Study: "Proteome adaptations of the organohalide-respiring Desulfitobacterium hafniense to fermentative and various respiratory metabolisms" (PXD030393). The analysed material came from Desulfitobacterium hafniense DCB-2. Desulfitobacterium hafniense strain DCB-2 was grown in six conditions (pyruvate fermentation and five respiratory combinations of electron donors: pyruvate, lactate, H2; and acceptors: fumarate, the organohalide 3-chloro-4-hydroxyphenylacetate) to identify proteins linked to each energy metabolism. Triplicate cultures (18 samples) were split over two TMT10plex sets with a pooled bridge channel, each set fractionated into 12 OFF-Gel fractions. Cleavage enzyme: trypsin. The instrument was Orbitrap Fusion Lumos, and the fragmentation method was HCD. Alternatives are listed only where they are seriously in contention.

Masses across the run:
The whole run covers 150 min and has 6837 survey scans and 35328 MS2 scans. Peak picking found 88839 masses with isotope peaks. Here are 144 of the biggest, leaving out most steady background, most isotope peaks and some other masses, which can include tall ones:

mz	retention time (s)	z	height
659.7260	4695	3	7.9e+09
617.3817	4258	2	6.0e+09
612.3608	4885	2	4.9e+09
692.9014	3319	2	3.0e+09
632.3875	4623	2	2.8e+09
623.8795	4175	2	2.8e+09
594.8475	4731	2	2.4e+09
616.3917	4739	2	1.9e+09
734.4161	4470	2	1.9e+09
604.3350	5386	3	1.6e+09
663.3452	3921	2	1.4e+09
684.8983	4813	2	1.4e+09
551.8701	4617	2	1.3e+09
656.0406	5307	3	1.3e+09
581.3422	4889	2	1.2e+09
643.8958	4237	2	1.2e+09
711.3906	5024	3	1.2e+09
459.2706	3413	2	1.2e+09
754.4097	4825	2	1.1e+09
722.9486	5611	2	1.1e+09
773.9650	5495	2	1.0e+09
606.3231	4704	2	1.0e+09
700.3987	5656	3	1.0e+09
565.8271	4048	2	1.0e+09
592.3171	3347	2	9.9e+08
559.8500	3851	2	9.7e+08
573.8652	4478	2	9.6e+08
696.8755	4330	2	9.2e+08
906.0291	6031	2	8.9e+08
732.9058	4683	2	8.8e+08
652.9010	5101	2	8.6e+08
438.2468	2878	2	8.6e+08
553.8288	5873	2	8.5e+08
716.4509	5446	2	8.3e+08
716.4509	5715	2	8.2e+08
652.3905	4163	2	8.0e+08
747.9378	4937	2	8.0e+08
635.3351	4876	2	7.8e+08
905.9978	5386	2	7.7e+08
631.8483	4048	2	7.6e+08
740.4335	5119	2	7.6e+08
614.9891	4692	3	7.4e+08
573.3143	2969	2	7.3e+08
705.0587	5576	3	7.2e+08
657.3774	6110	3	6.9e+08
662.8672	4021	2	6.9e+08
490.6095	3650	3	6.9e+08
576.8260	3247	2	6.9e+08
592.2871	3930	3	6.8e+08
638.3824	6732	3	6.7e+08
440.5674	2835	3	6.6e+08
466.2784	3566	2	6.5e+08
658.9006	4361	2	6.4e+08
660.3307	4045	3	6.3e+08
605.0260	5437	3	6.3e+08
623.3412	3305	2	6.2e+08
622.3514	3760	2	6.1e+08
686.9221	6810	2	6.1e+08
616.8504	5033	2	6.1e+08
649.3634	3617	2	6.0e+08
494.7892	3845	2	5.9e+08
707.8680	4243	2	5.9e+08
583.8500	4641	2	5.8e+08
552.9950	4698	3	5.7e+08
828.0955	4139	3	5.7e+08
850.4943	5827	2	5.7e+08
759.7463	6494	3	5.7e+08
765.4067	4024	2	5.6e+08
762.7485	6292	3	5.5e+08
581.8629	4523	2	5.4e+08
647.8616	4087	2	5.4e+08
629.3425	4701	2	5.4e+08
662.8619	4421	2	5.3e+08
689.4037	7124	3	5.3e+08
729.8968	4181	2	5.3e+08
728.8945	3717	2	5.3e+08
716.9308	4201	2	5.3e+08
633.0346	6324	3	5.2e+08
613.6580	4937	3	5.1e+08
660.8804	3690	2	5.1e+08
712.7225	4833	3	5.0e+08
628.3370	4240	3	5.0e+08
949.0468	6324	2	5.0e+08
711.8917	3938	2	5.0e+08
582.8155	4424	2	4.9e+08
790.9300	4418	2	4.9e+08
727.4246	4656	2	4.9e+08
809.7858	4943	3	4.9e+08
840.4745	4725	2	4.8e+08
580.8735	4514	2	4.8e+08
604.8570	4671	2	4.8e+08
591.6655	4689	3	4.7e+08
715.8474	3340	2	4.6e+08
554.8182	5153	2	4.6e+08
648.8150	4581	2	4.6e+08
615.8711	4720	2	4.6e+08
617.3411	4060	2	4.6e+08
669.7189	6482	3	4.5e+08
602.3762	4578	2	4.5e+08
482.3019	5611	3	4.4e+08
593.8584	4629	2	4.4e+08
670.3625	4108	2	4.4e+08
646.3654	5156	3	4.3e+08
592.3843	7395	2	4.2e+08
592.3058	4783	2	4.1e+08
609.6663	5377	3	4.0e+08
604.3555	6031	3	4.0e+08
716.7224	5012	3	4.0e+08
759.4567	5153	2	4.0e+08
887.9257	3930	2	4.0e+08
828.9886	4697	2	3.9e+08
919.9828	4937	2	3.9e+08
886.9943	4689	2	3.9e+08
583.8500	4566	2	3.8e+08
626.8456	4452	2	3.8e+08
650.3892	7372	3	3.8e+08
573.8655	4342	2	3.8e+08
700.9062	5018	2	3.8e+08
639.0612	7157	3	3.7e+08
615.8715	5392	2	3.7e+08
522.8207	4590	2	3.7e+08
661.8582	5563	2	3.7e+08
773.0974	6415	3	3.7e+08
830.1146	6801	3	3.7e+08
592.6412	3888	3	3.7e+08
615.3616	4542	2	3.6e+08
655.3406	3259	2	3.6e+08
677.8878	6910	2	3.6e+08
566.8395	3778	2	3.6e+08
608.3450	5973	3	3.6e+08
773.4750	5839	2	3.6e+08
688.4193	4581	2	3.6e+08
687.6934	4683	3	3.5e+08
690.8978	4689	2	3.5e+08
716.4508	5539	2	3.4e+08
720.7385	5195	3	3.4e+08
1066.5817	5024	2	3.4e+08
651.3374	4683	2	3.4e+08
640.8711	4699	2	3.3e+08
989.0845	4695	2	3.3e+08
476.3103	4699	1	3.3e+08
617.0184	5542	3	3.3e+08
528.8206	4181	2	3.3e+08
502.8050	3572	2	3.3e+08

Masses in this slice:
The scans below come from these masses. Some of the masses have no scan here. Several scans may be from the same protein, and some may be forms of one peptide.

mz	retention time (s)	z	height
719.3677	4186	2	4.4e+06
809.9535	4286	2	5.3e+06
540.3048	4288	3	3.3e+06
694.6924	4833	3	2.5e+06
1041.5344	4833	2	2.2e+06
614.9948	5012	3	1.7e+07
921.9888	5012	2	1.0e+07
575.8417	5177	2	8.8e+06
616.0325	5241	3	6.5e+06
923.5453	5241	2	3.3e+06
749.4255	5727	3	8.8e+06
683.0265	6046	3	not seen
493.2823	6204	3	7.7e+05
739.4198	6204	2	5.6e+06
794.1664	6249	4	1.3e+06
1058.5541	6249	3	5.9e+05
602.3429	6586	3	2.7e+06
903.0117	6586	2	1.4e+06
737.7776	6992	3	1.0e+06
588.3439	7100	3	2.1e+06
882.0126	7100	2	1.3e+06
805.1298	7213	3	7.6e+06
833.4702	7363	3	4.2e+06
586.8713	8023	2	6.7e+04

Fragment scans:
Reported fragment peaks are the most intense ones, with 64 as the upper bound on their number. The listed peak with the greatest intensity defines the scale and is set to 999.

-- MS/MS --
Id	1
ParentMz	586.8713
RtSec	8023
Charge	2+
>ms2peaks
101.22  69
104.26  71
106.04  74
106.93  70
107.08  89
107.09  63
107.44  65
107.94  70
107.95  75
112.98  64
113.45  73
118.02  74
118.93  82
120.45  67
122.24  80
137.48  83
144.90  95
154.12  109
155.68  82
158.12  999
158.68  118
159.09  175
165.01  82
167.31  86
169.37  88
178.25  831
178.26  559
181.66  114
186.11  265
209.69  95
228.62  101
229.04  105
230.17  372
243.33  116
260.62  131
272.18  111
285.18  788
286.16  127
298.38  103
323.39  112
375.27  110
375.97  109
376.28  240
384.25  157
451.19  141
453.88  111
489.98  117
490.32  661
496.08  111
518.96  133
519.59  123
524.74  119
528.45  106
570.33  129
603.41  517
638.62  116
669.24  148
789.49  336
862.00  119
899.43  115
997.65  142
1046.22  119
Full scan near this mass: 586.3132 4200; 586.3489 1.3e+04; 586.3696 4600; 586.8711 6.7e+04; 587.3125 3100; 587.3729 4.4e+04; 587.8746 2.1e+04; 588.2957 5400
Assignment: unidentified

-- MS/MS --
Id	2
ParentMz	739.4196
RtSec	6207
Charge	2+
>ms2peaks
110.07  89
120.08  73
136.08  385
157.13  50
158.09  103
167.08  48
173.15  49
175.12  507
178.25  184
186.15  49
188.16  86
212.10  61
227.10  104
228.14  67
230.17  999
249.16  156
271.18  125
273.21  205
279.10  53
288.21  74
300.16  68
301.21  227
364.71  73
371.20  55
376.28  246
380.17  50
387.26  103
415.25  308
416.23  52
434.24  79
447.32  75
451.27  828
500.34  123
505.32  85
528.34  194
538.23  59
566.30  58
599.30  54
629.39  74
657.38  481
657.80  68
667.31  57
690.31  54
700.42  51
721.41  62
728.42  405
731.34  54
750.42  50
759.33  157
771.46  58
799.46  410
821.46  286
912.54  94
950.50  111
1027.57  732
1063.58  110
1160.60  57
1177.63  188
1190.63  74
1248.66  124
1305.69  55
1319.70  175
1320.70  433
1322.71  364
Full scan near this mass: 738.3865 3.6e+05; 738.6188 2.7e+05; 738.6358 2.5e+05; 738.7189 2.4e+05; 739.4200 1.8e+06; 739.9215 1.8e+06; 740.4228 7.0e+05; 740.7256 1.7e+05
Assignment: (+229.16)-ANLEAALDYIR
Posterior probability: 99%
From: Lysine 2,3-aminomutase YodO family protein (Dhaf_1337, B8G275)
Fragment assignments:
175.12 y(1)
288.21 y(2)
451.27 y(3)
566.30 y(4)
750.42 y(6)
821.46 y(7)
950.50 y(8)
1063.58 y(9)
1177.63 y(10)
301.21 b(1)
415.25 b(2)
528.34 b(3)
657.38 b(4)
728.42 b(5)
799.46 b(6)
912.54 b(7)
1027.57 b(8)
1190.63 b(9)
158.09 y(1)-NH3
271.18 y(2)-NH3
434.24 y(3)-NH3
1160.60 y(10)-NH3
273.21 a(1)
387.26 a(2)
500.34 a(3)
629.39 a(4)
700.42 a(5)
771.46 a(6)
228.14 int NL
279.10 int DY
300.16 int ALD
371.20 int AALD
136.08 Imm-Y
230.17 cleaved tag

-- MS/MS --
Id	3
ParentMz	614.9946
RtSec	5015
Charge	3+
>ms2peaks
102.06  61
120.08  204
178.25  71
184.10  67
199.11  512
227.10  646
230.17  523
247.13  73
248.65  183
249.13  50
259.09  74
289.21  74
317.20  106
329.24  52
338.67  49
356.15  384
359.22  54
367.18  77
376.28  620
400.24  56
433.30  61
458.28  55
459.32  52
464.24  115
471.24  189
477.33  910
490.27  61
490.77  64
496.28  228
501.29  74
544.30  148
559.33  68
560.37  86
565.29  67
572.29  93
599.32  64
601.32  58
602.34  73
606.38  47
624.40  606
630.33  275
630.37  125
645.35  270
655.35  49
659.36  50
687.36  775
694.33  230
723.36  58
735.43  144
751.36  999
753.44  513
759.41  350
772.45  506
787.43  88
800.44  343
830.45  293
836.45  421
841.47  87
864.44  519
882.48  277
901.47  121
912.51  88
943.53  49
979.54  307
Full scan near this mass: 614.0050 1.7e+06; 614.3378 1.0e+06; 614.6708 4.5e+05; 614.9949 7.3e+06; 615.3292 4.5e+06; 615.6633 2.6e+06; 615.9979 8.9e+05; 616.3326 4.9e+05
Assignment: (+229.16)-SM(+15.99)TEGLPEEFTK(+229.16)
Posterior probability: 99%
From: 3-hydroxyacyl-CoA dehydrogenase NAD-binding (Dhaf_4532, B8FWN5)
Fragment assignments:
376.28 y(1)
477.33 y(2)
624.40 y(3)
753.44 y(4)
882.48 y(5)
979.54 y(6)
490.27 y(6)²⁺
317.20 b(1)
464.24 b(2)
565.29 b(3)
694.33 b(4)
751.36 b(5)
864.44 b(6)
459.32 y(2)-H2O
606.38 y(3)-H2O
735.43 y(4)-H2O
400.24 b(2)-CH4SO
501.29 b(3)-CH4SO
630.33 b(4)-CH4SO
687.36 b(5)-CH4SO
800.44 b(6)-CH4SO
289.21 a(1)
723.36 a(5)
836.45 a(6)
199.11 int PE-CO
227.10 int PE
249.13 int FT
259.09 int EE
356.15 int PEE
102.06 Imm-E
120.08 Imm-F
230.17 cleaved tag
490.77 y(6)²⁺ 13C

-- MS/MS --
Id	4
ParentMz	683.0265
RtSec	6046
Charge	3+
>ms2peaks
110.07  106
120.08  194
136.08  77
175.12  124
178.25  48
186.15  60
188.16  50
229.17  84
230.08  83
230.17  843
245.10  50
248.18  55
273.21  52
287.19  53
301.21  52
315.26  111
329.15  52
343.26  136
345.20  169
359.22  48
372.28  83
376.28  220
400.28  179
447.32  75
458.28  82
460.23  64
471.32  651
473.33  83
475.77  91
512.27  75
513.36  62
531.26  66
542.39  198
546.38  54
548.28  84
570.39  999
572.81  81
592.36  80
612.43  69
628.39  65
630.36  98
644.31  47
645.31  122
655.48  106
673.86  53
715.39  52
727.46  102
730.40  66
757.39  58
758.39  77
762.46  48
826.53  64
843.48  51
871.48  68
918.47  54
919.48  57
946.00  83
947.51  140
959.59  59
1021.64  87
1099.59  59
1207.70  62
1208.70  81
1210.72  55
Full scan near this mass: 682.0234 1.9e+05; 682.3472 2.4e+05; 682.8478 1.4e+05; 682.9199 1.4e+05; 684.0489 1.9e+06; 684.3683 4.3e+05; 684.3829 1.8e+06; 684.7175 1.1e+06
Assignment: no confident match

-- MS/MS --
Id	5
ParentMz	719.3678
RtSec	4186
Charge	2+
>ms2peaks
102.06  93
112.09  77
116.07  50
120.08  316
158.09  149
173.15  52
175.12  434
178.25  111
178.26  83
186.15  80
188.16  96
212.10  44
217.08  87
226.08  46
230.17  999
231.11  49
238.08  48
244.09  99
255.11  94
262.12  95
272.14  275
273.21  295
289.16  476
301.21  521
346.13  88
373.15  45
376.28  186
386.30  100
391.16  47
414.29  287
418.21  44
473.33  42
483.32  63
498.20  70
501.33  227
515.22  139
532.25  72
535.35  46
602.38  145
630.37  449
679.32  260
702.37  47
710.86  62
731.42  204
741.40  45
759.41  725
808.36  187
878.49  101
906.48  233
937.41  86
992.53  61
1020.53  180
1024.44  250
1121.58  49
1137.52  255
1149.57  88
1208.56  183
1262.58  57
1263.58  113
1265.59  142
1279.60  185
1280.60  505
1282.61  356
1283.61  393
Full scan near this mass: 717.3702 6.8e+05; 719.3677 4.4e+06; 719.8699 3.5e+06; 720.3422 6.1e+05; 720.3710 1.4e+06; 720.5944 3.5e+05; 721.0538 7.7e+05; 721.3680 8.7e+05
Assignment: (+229.16)-ALSEEFNENR
Posterior probability: 99%
From: Lysine 2,3-aminomutase YodO family protein (Dhaf_1337, B8G275)
Fragment assignments:
175.12 y(1)
289.16 y(2)
418.21 y(3)
532.25 y(4)
679.32 y(5)
808.36 y(6)
937.41 y(7)
1024.44 y(8)
1137.52 y(9)
301.21 b(1)
414.29 b(2)
501.33 b(3)
630.37 b(4)
759.41 b(5)
906.48 b(6)
1020.53 b(7)
1149.57 b(8)
158.09 y(1)-NH3
272.14 y(2)-NH3
515.22 y(4)-NH3
483.32 b(3)-H2O
741.40 b(5)-H2O
273.21 a(1)
386.30 a(2)
473.33 a(3)
602.38 a(4)
731.42 a(5)
878.49 a(6)
992.53 a(7)
1121.58 a(8)
710.86 parent-NH3²⁺
217.08 int SE
226.08 int NE-H2O
244.09 int NE
262.12 int FN
346.13 int SEE
373.15 int EFN-H2O
391.16 int EFN
102.06 Imm-E
112.09 Imm-R-NH3
120.08 Imm-F
230.17 cleaved tag

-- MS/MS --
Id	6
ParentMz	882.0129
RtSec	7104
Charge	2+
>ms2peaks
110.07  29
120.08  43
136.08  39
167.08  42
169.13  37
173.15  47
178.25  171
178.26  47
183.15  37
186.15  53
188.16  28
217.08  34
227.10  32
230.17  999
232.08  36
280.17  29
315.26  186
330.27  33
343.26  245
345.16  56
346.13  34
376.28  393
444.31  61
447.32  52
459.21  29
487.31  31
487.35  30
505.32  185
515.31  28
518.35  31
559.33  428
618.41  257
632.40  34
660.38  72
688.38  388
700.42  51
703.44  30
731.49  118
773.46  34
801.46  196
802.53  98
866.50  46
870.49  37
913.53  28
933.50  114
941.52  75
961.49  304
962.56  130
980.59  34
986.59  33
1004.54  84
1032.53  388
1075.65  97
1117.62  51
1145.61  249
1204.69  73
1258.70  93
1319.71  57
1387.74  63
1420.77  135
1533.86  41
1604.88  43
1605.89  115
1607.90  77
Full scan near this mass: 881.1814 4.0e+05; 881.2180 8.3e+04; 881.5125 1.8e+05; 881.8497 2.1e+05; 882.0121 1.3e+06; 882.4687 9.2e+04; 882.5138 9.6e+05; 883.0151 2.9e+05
Assignment: (+229.16)-ITDELC(+57.02)AILEK(+229.16)
Posterior probability: 99%
From: Lysine 2,3-aminomutase YodO family protein (Dhaf_1337, B8G275)
Fragment assignments:
376.28 y(1)
505.32 y(2)
618.41 y(3)
731.49 y(4)
802.53 y(5)
962.56 y(6)
1075.65 y(7)
1204.69 y(8)
1319.71 y(9)
1420.77 y(10)
343.26 b(1)
444.31 b(2)
559.33 b(3)
688.38 b(4)
801.46 b(5)
961.49 b(6)
1032.53 b(7)
1145.61 b(8)
1258.70 b(9)
1387.74 b(10)
487.31 y(2)-H2O
315.26 a(1)
660.38 a(4)
773.46 a(5)
933.50 a(6)
1004.54 a(7)
1117.62 a(8)
217.08 int TD
232.08 int C(+57.02)A
345.16 int LC(+57.02)A
346.13 int TDE
459.21 int TDEL
230.17 cleaved tag

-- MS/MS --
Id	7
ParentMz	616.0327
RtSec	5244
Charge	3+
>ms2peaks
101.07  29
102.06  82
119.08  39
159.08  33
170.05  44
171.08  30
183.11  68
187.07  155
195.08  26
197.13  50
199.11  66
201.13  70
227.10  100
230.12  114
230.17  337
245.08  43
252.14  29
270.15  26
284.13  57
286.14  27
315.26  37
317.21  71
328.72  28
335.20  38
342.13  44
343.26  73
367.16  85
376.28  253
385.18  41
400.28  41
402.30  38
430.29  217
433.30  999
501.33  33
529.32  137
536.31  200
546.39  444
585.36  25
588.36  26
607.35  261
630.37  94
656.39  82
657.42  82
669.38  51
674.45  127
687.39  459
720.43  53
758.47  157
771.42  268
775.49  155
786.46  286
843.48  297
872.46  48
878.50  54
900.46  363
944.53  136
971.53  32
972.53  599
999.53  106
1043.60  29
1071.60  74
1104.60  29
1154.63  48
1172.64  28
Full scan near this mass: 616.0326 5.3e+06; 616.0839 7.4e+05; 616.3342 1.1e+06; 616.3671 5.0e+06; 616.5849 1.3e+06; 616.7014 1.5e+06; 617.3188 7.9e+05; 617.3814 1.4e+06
Assignment: (+229.16)-IGETGVGEVTQIGK(+229.16)
Posterior probability: 99%
From: MOSC domain containing protein (Dhaf_1402, B8FNT3)
Fragment assignments:
376.28 y(1)
433.30 y(2)
546.39 y(3)
674.45 y(4)
775.49 y(5)
343.26 b(1)
400.28 b(2)
529.32 b(3)
630.37 b(4)
687.39 b(5)
786.46 b(6)
843.48 b(7)
972.53 b(8)
1071.60 b(9)
1172.64 b(10)
657.42 y(4)-NH3
758.47 y(5)-NH3
1043.60 y(8)-NH3
669.38 b(5)-H2O
1154.63 b(10)-H2O
315.26 a(1)
501.33 a(3)
944.53 a(8)
159.08 int TG
183.11 int VT-H2O
187.07 int GE
201.13 int VT
230.12 int TQ
286.14 int VGE
101.07 Imm-Q
102.06 Imm-E
230.17 cleaved tag

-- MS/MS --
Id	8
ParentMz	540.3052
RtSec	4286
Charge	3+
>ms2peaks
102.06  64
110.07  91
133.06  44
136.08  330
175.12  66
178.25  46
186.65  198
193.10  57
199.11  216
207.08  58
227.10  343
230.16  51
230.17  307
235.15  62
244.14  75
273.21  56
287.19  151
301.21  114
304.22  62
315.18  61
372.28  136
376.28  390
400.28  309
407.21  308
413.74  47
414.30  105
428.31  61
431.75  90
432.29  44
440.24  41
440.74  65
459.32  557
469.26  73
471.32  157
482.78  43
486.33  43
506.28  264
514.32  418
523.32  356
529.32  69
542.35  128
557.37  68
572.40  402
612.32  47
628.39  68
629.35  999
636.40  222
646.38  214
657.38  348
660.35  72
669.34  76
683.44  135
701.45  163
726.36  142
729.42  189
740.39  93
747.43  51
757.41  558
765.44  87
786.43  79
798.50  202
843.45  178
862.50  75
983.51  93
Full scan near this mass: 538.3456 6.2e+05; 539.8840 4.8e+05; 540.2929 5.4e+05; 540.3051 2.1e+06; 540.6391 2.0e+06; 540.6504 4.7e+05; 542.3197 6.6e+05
Assignment: (+229.16)-GINDQPEIM(+15.99)K(+229.16)
Posterior probability: 99%
From: Lysine 2,3-aminomutase YodO family protein (Dhaf_1337, B8G275)
Fragment assignments:
376.28 y(1)
523.32 y(2)
636.40 y(3)
765.44 y(4)
862.50 y(5)
431.75 y(5)²⁺
287.19 b(1)
400.28 b(2)
514.32 b(3)
629.35 b(4)
757.41 b(5)
983.51 b(7)
459.32 y(2)-CH4SO
572.40 y(3)-CH4SO
701.45 y(4)-CH4SO
747.43 y(4)-H2O
798.50 y(5)-CH4SO
612.32 b(4)-NH3
740.39 b(5)-NH3
372.28 a(2)
486.33 a(3)
729.42 a(5)
199.11 int PE-CO
227.10 int PE
102.06 Imm-E
230.17 cleaved tag

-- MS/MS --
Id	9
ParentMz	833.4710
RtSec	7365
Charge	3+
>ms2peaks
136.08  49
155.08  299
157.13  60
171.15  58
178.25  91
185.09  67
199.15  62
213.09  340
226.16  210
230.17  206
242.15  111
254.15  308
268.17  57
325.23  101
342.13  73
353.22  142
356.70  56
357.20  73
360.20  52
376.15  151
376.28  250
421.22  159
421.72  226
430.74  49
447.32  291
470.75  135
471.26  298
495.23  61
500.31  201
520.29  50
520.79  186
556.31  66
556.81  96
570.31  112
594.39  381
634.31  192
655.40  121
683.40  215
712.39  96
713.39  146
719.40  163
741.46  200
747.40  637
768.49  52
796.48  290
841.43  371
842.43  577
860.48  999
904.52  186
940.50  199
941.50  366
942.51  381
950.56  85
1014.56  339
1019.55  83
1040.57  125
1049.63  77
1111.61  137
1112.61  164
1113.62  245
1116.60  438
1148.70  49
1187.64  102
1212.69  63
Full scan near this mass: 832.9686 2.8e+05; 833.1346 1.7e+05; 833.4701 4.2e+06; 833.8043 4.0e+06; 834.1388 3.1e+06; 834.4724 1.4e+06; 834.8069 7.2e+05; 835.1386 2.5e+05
Assignment: (+229.16)-AM(+15.99)EGILPGVVVAPDYFFAK(+229.16)
Posterior probability: 99%
From: 3-hydroxyacyl-CoA dehydrogenase NAD-binding (Dhaf_4532, B8FWN5)
Fragment assignments:
376.28 y(1)
447.32 y(2)
594.39 y(3)
741.46 y(4)
904.52 y(5)
1019.55 y(6)
1116.60 y(7)
1187.64 y(8)
634.31 b(4)
747.40 b(5)
860.48 b(6)
1014.56 b(8)
1113.62 b(9)
1212.69 b(10)
570.31 b(4)-CH4SO
683.40 b(5)-CH4SO
796.48 b(6)-CH4SO
950.56 b(8)-CH4SO
1049.63 b(9)-CH4SO
1148.70 b(10)-CH4SO
719.40 a(5)
254.15 int PGV
268.17 int LPG
353.22 int PGVV
376.15 int PDY
136.08 Imm-Y
230.17 cleaved tag

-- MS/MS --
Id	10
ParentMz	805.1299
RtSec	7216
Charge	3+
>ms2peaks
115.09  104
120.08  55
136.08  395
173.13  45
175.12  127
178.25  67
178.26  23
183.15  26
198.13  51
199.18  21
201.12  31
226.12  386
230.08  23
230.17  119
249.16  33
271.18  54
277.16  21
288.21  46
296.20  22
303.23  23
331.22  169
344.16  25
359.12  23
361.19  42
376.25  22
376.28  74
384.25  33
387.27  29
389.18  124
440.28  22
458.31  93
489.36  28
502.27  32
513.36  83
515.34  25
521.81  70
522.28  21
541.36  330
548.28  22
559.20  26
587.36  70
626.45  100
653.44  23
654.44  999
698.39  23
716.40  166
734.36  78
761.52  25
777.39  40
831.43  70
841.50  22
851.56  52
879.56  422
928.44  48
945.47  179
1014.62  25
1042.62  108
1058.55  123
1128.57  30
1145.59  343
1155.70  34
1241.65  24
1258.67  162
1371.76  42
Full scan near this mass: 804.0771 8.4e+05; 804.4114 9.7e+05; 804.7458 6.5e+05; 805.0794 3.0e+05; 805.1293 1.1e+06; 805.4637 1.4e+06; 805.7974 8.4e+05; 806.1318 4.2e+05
Assignment: (+229.16)-TPILPQYLISLNDEEAVIR
Posterior probability: 99%
From: Lysine 2,3-aminomutase YodO family protein (Dhaf_1337, B8G275)
Fragment assignments:
175.12 y(1)
288.21 y(2)
387.27 y(3)
458.31 y(4)
587.36 y(5)
716.40 y(6)
831.43 y(7)
945.47 y(8)
1058.55 y(9)
1145.59 y(10)
1258.67 y(11)
1371.76 y(12)
331.22 b(1)
541.36 b(3)
654.44 b(4)
879.56 b(6)
1042.62 b(7)
1155.70 b(8)
271.18 y(2)-NH3
698.39 y(6)-H2O
928.44 y(8)-NH3
1128.57 y(10)-NH3
1241.65 y(11)-NH3
303.23 a(1)
513.36 a(3)
626.45 a(4)
851.56 a(6)
1014.62 a(7)
173.13 int IS-CO
198.13 int PQ-CO
201.12 int IS
226.12 int PQ
230.08 int ND
249.16 int YL-CO
277.16 int YL
359.12 int NDE
389.18 int PQY
502.27 int LPQY
136.08 Imm-Y
230.17 cleaved tag

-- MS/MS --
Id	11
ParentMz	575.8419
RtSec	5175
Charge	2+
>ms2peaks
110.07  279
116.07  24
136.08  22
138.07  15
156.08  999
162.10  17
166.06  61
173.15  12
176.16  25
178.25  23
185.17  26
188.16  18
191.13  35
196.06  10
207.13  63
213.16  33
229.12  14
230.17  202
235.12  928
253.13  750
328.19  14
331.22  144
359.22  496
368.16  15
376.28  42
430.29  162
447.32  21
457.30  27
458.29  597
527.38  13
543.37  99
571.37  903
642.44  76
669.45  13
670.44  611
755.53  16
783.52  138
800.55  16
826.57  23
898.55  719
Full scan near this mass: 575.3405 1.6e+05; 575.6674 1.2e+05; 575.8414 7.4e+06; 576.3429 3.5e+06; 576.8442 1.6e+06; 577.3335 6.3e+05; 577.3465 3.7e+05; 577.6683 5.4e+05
Assignment: (+229.16)-EVLVLDPH
Posterior probability: 99%
From: 3-hydroxyacyl-CoA dehydrogenase NAD-binding (Dhaf_4532, B8FWN5)
Fragment assignments:
156.08 y(1)
253.13 y(2)
368.16 y(3)
359.22 b(1)
458.29 b(2)
571.37 b(3)
670.44 b(4)
783.52 b(5)
898.55 b(6)
138.07 y(1)-H2O
235.12 y(2)-H2O
331.22 a(1)
430.29 a(2)
543.37 a(3)
642.44 a(4)
755.53 a(5)
185.17 int VL-CO
213.16 int VL
229.12 int LD
328.19 int VLD
110.07 Imm-H
230.17 cleaved tag

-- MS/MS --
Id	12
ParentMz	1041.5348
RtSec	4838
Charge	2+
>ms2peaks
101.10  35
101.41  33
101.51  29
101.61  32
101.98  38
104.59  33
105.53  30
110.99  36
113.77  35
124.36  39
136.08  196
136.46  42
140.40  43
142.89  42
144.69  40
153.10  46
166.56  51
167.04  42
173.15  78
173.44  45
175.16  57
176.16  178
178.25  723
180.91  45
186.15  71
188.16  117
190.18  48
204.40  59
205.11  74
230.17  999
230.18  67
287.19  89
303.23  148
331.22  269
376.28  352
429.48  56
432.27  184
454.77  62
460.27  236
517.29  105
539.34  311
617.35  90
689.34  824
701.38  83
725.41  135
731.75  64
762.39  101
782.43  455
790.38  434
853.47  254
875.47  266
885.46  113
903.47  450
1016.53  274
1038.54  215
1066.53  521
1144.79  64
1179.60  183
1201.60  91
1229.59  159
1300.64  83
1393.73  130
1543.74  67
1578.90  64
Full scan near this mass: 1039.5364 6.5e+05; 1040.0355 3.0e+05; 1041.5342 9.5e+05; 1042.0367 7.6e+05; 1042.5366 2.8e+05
Assignment: (+229.16)-TEGGDTLYYAGGEYK(+229.16)
Posterior probability: 99%
From: 3-hydroxyacyl-CoA dehydrogenase NAD-binding (Dhaf_4532, B8FWN5)
Fragment assignments:
376.28 y(1)
539.34 y(2)
725.41 y(4)
782.43 y(5)
853.47 y(6)
1016.53 y(7)
1179.60 y(8)
1393.73 y(10)
331.22 b(1)
460.27 b(2)
517.29 b(3)
689.34 b(5)
790.38 b(6)
903.47 b(7)
1066.53 b(8)
1229.59 b(9)
1300.64 b(10)
885.46 b(7)-H2O
303.23 a(1)
432.27 a(2)
762.39 a(6)
875.47 a(7)
1038.54 a(8)
1201.60 a(9)
136.08 Imm-Y
230.17 cleaved tag

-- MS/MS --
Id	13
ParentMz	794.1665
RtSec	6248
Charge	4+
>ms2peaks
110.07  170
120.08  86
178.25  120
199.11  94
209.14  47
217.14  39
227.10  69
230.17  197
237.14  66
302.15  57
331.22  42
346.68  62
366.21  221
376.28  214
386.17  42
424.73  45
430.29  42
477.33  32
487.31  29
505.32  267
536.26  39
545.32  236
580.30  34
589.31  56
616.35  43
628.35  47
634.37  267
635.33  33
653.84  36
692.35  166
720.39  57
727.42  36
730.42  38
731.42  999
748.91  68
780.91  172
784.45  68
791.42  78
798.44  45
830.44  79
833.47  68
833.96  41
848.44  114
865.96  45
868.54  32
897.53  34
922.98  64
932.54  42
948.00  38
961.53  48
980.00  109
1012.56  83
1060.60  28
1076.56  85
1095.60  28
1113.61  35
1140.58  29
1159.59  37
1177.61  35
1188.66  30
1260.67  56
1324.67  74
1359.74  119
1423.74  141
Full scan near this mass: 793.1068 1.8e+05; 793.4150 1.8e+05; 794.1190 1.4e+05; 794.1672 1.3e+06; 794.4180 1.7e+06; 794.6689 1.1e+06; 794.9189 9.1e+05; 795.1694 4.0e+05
Assignment: (+229.16)-TVDM(+15.99)VGLDTFVHVANNVGDNVPEEK(+229.16)
Posterior probability: 99%
From: 3-hydroxyacyl-CoA dehydrogenase NAD-binding (Dhaf_4532, B8FWN5)
Fragment assignments:
376.28 y(1)
505.32 y(2)
634.37 y(3)
731.42 y(4)
366.21 y(4)²⁺
331.22 b(1)
430.29 b(2)
545.32 b(3)
692.35 b(4)
791.42 b(5)
848.44 b(6)
961.53 b(7)
1076.56 b(8)
1177.61 b(9)
1324.67 b(10)
1423.74 b(11)
780.91 b(12)²⁺
830.44 b(13)²⁺
865.96 b(14)²⁺
922.98 b(15)²⁺
980.00 b(16)²⁺
487.31 y(2)-H2O
616.35 y(3)-H2O
628.35 b(4)-CH4SO
727.42 b(5)-CH4SO
784.45 b(6)-CH4SO
897.53 b(7)-CH4SO
1012.56 b(8)-CH4SO
1113.61 b(9)-CH4SO
1159.59 b(9)-H2O
1260.67 b(10)-CH4SO
1359.74 b(11)-CH4SO
199.11 int PE-CO
209.14 int VH-CO
227.10 int PE
237.14 int VH
386.17 int NVGD
110.07 Imm-H
120.08 Imm-F
230.17 cleaved tag

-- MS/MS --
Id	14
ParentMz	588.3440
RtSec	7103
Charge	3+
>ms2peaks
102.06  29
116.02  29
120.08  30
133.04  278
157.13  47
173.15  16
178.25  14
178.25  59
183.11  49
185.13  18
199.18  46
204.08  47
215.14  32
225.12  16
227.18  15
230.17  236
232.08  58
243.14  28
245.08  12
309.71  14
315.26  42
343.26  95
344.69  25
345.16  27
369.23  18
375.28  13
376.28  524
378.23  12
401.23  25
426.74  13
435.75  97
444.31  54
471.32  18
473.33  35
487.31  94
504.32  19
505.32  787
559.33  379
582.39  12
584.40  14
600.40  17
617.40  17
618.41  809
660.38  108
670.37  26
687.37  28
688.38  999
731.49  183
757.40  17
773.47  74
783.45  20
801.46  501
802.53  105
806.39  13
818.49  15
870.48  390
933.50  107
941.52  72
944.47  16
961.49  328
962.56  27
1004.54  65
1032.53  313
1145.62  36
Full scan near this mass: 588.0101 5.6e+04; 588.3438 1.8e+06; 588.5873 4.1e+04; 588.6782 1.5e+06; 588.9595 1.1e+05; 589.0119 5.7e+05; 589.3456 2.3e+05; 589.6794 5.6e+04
Same neutral mass as scan 6, in a different charge state and at about the same time. Shared peaks include that scan's b(7), b(8), y(1), y(2), y(3), y(4), y(5) and y(6).
Assignment: (+229.16)-ITDELC(+57.02)AILEK(+229.16)
Posterior probability: 99%
From: Lysine 2,3-aminomutase YodO family protein (Dhaf_1337, B8G275)
Fragment assignments:
376.28 y(1)
505.32 y(2)
618.41 y(3)
309.71 y(3)²⁺
731.49 y(4)
802.53 y(5)
962.56 y(6)
343.26 b(1)
444.31 b(2)
559.33 b(3)
688.38 b(4)
801.46 b(5)
961.49 b(6)
1032.53 b(7)
1145.62 b(8)
487.31 y(2)-H2O
600.40 y(3)-H2O
670.37 b(4)-H2O
783.45 b(5)-H2O
315.26 a(1)
660.38 a(4)
773.47 a(5)
933.50 a(6)
1004.54 a(7)
157.13 int AI-CO
185.13 int AI
199.18 int IL-CO
204.08 int C(+57.02)A-CO
215.14 int EL-CO
225.12 int EL-H2O
227.18 int IL
232.08 int C(+57.02)A
243.14 int EL
245.08 int DE
345.16 int LC(+57.02)A
102.06 Imm-E
133.04 Imm-C(cam)
230.17 cleaved tag

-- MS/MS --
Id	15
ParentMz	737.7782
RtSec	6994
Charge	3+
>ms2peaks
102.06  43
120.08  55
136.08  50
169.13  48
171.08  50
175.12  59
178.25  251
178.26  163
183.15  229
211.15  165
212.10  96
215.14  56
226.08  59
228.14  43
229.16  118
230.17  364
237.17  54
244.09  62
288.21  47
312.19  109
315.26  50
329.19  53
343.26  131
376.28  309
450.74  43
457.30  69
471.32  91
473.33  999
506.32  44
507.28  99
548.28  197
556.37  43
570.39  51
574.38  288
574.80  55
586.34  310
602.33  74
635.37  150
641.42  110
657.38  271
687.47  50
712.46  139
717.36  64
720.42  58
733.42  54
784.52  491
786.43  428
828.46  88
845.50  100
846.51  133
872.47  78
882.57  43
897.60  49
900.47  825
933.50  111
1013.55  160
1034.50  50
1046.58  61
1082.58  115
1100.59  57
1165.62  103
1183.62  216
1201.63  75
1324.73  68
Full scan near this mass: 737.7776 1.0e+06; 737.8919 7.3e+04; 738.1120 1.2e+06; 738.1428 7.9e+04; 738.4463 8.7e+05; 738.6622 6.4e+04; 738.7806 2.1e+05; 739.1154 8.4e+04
Assignment: (+229.16)-IQDAENLSTLLPLTPK(+229.16)
Posterior probability: 99%
From: Lysine 2,3-aminomutase YodO family protein (Dhaf_1337, B8G275)
Fragment assignments:
376.28 y(1)
473.33 y(2)
237.17 y(2)²⁺
574.38 y(3)
687.47 y(4)
784.52 y(5)
897.60 y(6)
556.37 y(8)²⁺
343.26 b(1)
471.32 b(2)
586.34 b(3)
657.38 b(4)
786.43 b(5)
900.47 b(6)
1013.55 b(7)
1100.59 b(8)
1201.63 b(9)
1082.58 b(8)-H2O
1183.62 b(9)-H2O
315.26 a(1)
872.47 a(6)
183.15 int LP-CO
211.15 int LP
215.14 int TL
228.14 int NL
244.09 int QD
312.19 int PLT
102.06 Imm-E
230.17 cleaved tag

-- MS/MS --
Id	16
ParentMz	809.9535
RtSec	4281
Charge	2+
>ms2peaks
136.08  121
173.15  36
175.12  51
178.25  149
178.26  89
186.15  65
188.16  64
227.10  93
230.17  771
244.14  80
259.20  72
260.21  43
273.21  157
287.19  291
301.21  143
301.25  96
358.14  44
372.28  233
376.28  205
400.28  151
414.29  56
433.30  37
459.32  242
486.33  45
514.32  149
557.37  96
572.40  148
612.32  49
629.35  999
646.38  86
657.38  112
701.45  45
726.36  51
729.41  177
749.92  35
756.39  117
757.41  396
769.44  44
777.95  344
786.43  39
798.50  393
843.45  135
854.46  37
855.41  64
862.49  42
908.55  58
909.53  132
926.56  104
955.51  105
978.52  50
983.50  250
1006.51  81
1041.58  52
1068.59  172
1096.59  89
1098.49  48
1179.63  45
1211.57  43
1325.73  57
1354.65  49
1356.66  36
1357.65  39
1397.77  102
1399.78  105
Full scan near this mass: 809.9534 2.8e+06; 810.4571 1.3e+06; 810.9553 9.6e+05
Same neutral mass as scan 8, in a different charge state and at about the same time. Shared peaks include scan 8's b(1), b(2), b(3), b(4), b(5), b(7), y(1) and y(5).
Assignment: (+229.16)-GINDQPEIM(+15.99)K(+229.16)
Posterior probability: 99%
From: Lysine 2,3-aminomutase YodO family protein (Dhaf_1337, B8G275)
Fragment assignments:
376.28 y(1)
862.49 y(5)
287.19 b(1)
400.28 b(2)
514.32 b(3)
629.35 b(4)
757.41 b(5)
854.46 b(6)
983.50 b(7)
1096.59 b(8)
459.32 y(2)-CH4SO
572.40 y(3)-CH4SO
701.45 y(4)-CH4SO
798.50 y(5)-CH4SO
926.56 y(6)-CH4SO
1041.58 y(7)-CH4SO
612.32 b(4)-NH3
1179.63 b(9)-CH4SO
259.20 a(1)
372.28 a(2)
486.33 a(3)
729.41 a(5)
955.51 a(7)
1068.59 a(8)
777.95 parent-CH4SO²⁺
358.14 int NDQ
230.17 cleaved tag

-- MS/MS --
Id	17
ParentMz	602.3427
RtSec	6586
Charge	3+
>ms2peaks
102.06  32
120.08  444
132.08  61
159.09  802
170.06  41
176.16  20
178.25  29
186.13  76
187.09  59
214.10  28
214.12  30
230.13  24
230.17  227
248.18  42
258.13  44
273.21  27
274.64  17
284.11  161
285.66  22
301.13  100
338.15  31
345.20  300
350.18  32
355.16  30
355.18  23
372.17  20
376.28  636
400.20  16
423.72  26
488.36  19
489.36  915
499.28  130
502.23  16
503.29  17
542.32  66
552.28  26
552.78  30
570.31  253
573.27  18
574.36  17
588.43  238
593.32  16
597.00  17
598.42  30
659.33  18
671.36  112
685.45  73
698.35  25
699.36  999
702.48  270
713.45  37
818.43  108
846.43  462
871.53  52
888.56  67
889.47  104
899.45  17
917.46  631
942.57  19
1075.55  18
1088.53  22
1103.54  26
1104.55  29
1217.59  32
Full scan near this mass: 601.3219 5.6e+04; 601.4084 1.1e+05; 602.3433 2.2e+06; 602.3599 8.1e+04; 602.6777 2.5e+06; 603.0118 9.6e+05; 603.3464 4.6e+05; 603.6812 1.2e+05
Assignment: (+229.16)-DPGAEFAWNVLK(+229.16)
Posterior probability: 99%
From: 3-hydroxyacyl-CoA dehydrogenase NAD-binding (Dhaf_4532, B8FWN5)
Fragment assignments:
376.28 y(1)
489.36 y(2)
588.43 y(3)
702.48 y(4)
888.56 y(5)
345.20 b(1)
499.28 b(3)
570.31 b(4)
699.36 b(5)
846.43 b(6)
917.46 b(7)
1103.54 b(8)
1217.59 b(9)
685.45 y(4)-NH3
871.53 y(5)-NH3
942.57 y(6)-NH3
899.45 b(7)-H2O
542.32 a(4)
671.36 a(5)
818.43 a(6)
889.47 a(7)
1075.55 a(8)
186.13 int NV-CO
214.12 int NV
230.13 int AW-CO
258.13 int AW
301.13 int WN
355.16 int PGAE
372.17 int AWN
400.20 int WNV
502.23 int PGAEF
573.27 int PGAEFA
102.06 Imm-E
120.08 Imm-F
159.09 Imm-W
230.17 cleaved tag
1104.55 b(8) 13C

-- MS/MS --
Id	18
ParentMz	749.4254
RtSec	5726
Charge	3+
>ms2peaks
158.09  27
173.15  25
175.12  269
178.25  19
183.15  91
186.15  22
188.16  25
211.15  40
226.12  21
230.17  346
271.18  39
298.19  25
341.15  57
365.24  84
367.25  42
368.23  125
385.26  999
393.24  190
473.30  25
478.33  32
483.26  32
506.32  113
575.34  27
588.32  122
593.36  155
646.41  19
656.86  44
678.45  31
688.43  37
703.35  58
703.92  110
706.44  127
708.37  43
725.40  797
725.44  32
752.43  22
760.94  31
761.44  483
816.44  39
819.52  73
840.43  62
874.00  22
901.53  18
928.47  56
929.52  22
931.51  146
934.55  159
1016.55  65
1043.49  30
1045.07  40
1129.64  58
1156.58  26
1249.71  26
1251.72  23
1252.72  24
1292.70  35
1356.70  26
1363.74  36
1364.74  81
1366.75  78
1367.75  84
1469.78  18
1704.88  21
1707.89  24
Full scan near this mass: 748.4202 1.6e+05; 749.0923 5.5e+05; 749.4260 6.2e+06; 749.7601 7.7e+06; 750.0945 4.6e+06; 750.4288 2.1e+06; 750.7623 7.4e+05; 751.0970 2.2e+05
Assignment: (+229.16)-YLSLIDK(+229.16)DDPQDPIR
Posterior probability: 99%
From: Lysine 2,3-aminomutase YodO family protein (Dhaf_1337, B8G275)
Fragment assignments:
175.12 y(1)
385.26 y(3)
725.40 y(6)
840.43 y(7)
656.86 y(9)²⁺
393.24 b(1)
506.32 b(2)
593.36 b(3)
706.44 b(4)
819.52 b(5)
934.55 b(6)
646.41 b(7)²⁺
703.92 b(8)²⁺
761.44 b(9)²⁺
874.00 b(11)²⁺
931.51 b(12)²⁺
158.09 y(1)-NH3
271.18 y(2)-NH3
367.25 y(3)-H2O
368.23 y(3)-NH3
483.26 y(4)-NH3
708.37 y(6)-NH3
575.34 b(3)-H2O
688.43 b(4)-H2O
752.43 b(9)-H2O²⁺
365.24 a(1)
478.33 a(2)
678.45 a(4)
183.15 int PI-CO
211.15 int PI
226.12 int PQ
341.15 int DPQ
473.30 int DK(+229.16)
588.32 int DK(+229.16)D
703.35 int DK(+229.16)DD
230.17 cleaved tag

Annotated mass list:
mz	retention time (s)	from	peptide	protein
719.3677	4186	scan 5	(+229.16)-ALSEEFNENR	Lysine 2,3-aminomutase YodO family protein (B8G275)
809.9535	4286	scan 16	(+229.16)-GINDQPEIM(+15.99)K(+229.16)	Lysine 2,3-aminomutase YodO family protein (B8G275)
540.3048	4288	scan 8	(+229.16)-GINDQPEIM(+15.99)K(+229.16)	Lysine 2,3-aminomutase YodO family protein (B8G275)
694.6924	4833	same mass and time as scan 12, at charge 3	(+229.16)-TEGGDTLYYAGGEYK(+229.16)	3-hydroxyacyl-CoA dehydrogenase NAD-binding (B8FWN5)
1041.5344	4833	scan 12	(+229.16)-TEGGDTLYYAGGEYK(+229.16)	3-hydroxyacyl-CoA dehydrogenase NAD-binding (B8FWN5)
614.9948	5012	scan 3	(+229.16)-SM(+15.99)TEGLPEEFTK(+229.16)	3-hydroxyacyl-CoA dehydrogenase NAD-binding (B8FWN5)
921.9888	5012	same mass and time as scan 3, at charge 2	(+229.16)-SM(+15.99)TEGLPEEFTK(+229.16)	3-hydroxyacyl-CoA dehydrogenase NAD-binding (B8FWN5)
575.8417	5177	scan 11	(+229.16)-EVLVLDPH	3-hydroxyacyl-CoA dehydrogenase NAD-binding (B8FWN5)
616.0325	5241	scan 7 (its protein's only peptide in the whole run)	(+229.16)-IGETGVGEVTQIGK(+229.16)	MOSC domain containing protein (B8FNT3) (rests on one peptide)
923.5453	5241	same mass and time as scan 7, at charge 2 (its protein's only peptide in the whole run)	(+229.16)-IGETGVGEVTQIGK(+229.16)	MOSC domain containing protein (B8FNT3) (rests on one peptide)
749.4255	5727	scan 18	(+229.16)-YLSLIDK(+229.16)DDPQDPIR	Lysine 2,3-aminomutase YodO family protein (B8G275)
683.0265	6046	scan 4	not assigned	-
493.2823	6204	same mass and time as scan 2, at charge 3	(+229.16)-ANLEAALDYIR	Lysine 2,3-aminomutase YodO family protein (B8G275)
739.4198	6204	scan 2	(+229.16)-ANLEAALDYIR	Lysine 2,3-aminomutase YodO family protein (B8G275)
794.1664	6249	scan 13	(+229.16)-TVDM(+15.99)VGLDTFVHVANNVGDNVPEEK(+229.16)	3-hydroxyacyl-CoA dehydrogenase NAD-binding (B8FWN5)
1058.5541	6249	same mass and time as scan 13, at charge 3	(+229.16)-TVDM(+15.99)VGLDTFVHVANNVGDNVPEEK(+229.16)	3-hydroxyacyl-CoA dehydrogenase NAD-binding (B8FWN5)
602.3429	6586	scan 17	(+229.16)-DPGAEFAWNVLK(+229.16)	3-hydroxyacyl-CoA dehydrogenase NAD-binding (B8FWN5)
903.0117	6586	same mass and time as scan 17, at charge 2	(+229.16)-DPGAEFAWNVLK(+229.16)	3-hydroxyacyl-CoA dehydrogenase NAD-binding (B8FWN5)
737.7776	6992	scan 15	(+229.16)-IQDAENLSTLLPLTPK(+229.16)	Lysine 2,3-aminomutase YodO family protein (B8G275)
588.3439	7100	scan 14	(+229.16)-ITDELC(+57.02)AILEK(+229.16)	Lysine 2,3-aminomutase YodO family protein (B8G275)
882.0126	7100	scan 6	(+229.16)-ITDELC(+57.02)AILEK(+229.16)	Lysine 2,3-aminomutase YodO family protein (B8G275)
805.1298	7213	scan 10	(+229.16)-TPILPQYLISLNDEEAVIR	Lysine 2,3-aminomutase YodO family protein (B8G275)
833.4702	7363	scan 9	(+229.16)-AM(+15.99)EGILPGVVVAPDYFFAK(+229.16)	3-hydroxyacyl-CoA dehydrogenase NAD-binding (B8FWN5)
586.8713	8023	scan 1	not assigned	-

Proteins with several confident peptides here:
- Scans 2, 5, 6, 8, 10, 14, 15, 16 and 18: 7 peptides of Lysine 2,3-aminomutase YodO family protein (Dhaf_1337, B8G275). These scans cover residues 40-49, 74-89, 109-123, 193-203, 256-266, 309-318 and 383-401 of its 413 residues.
- Scans 3, 9, 11, 12, 13 and 17: 6 peptides of 3-hydroxyacyl-CoA dehydrogenase NAD-binding (Dhaf_4532, B8FWN5). These scans cover residues 141-152, 251-275, 312-319, 355-366, 442-456 and 630-648 of its 795 residues.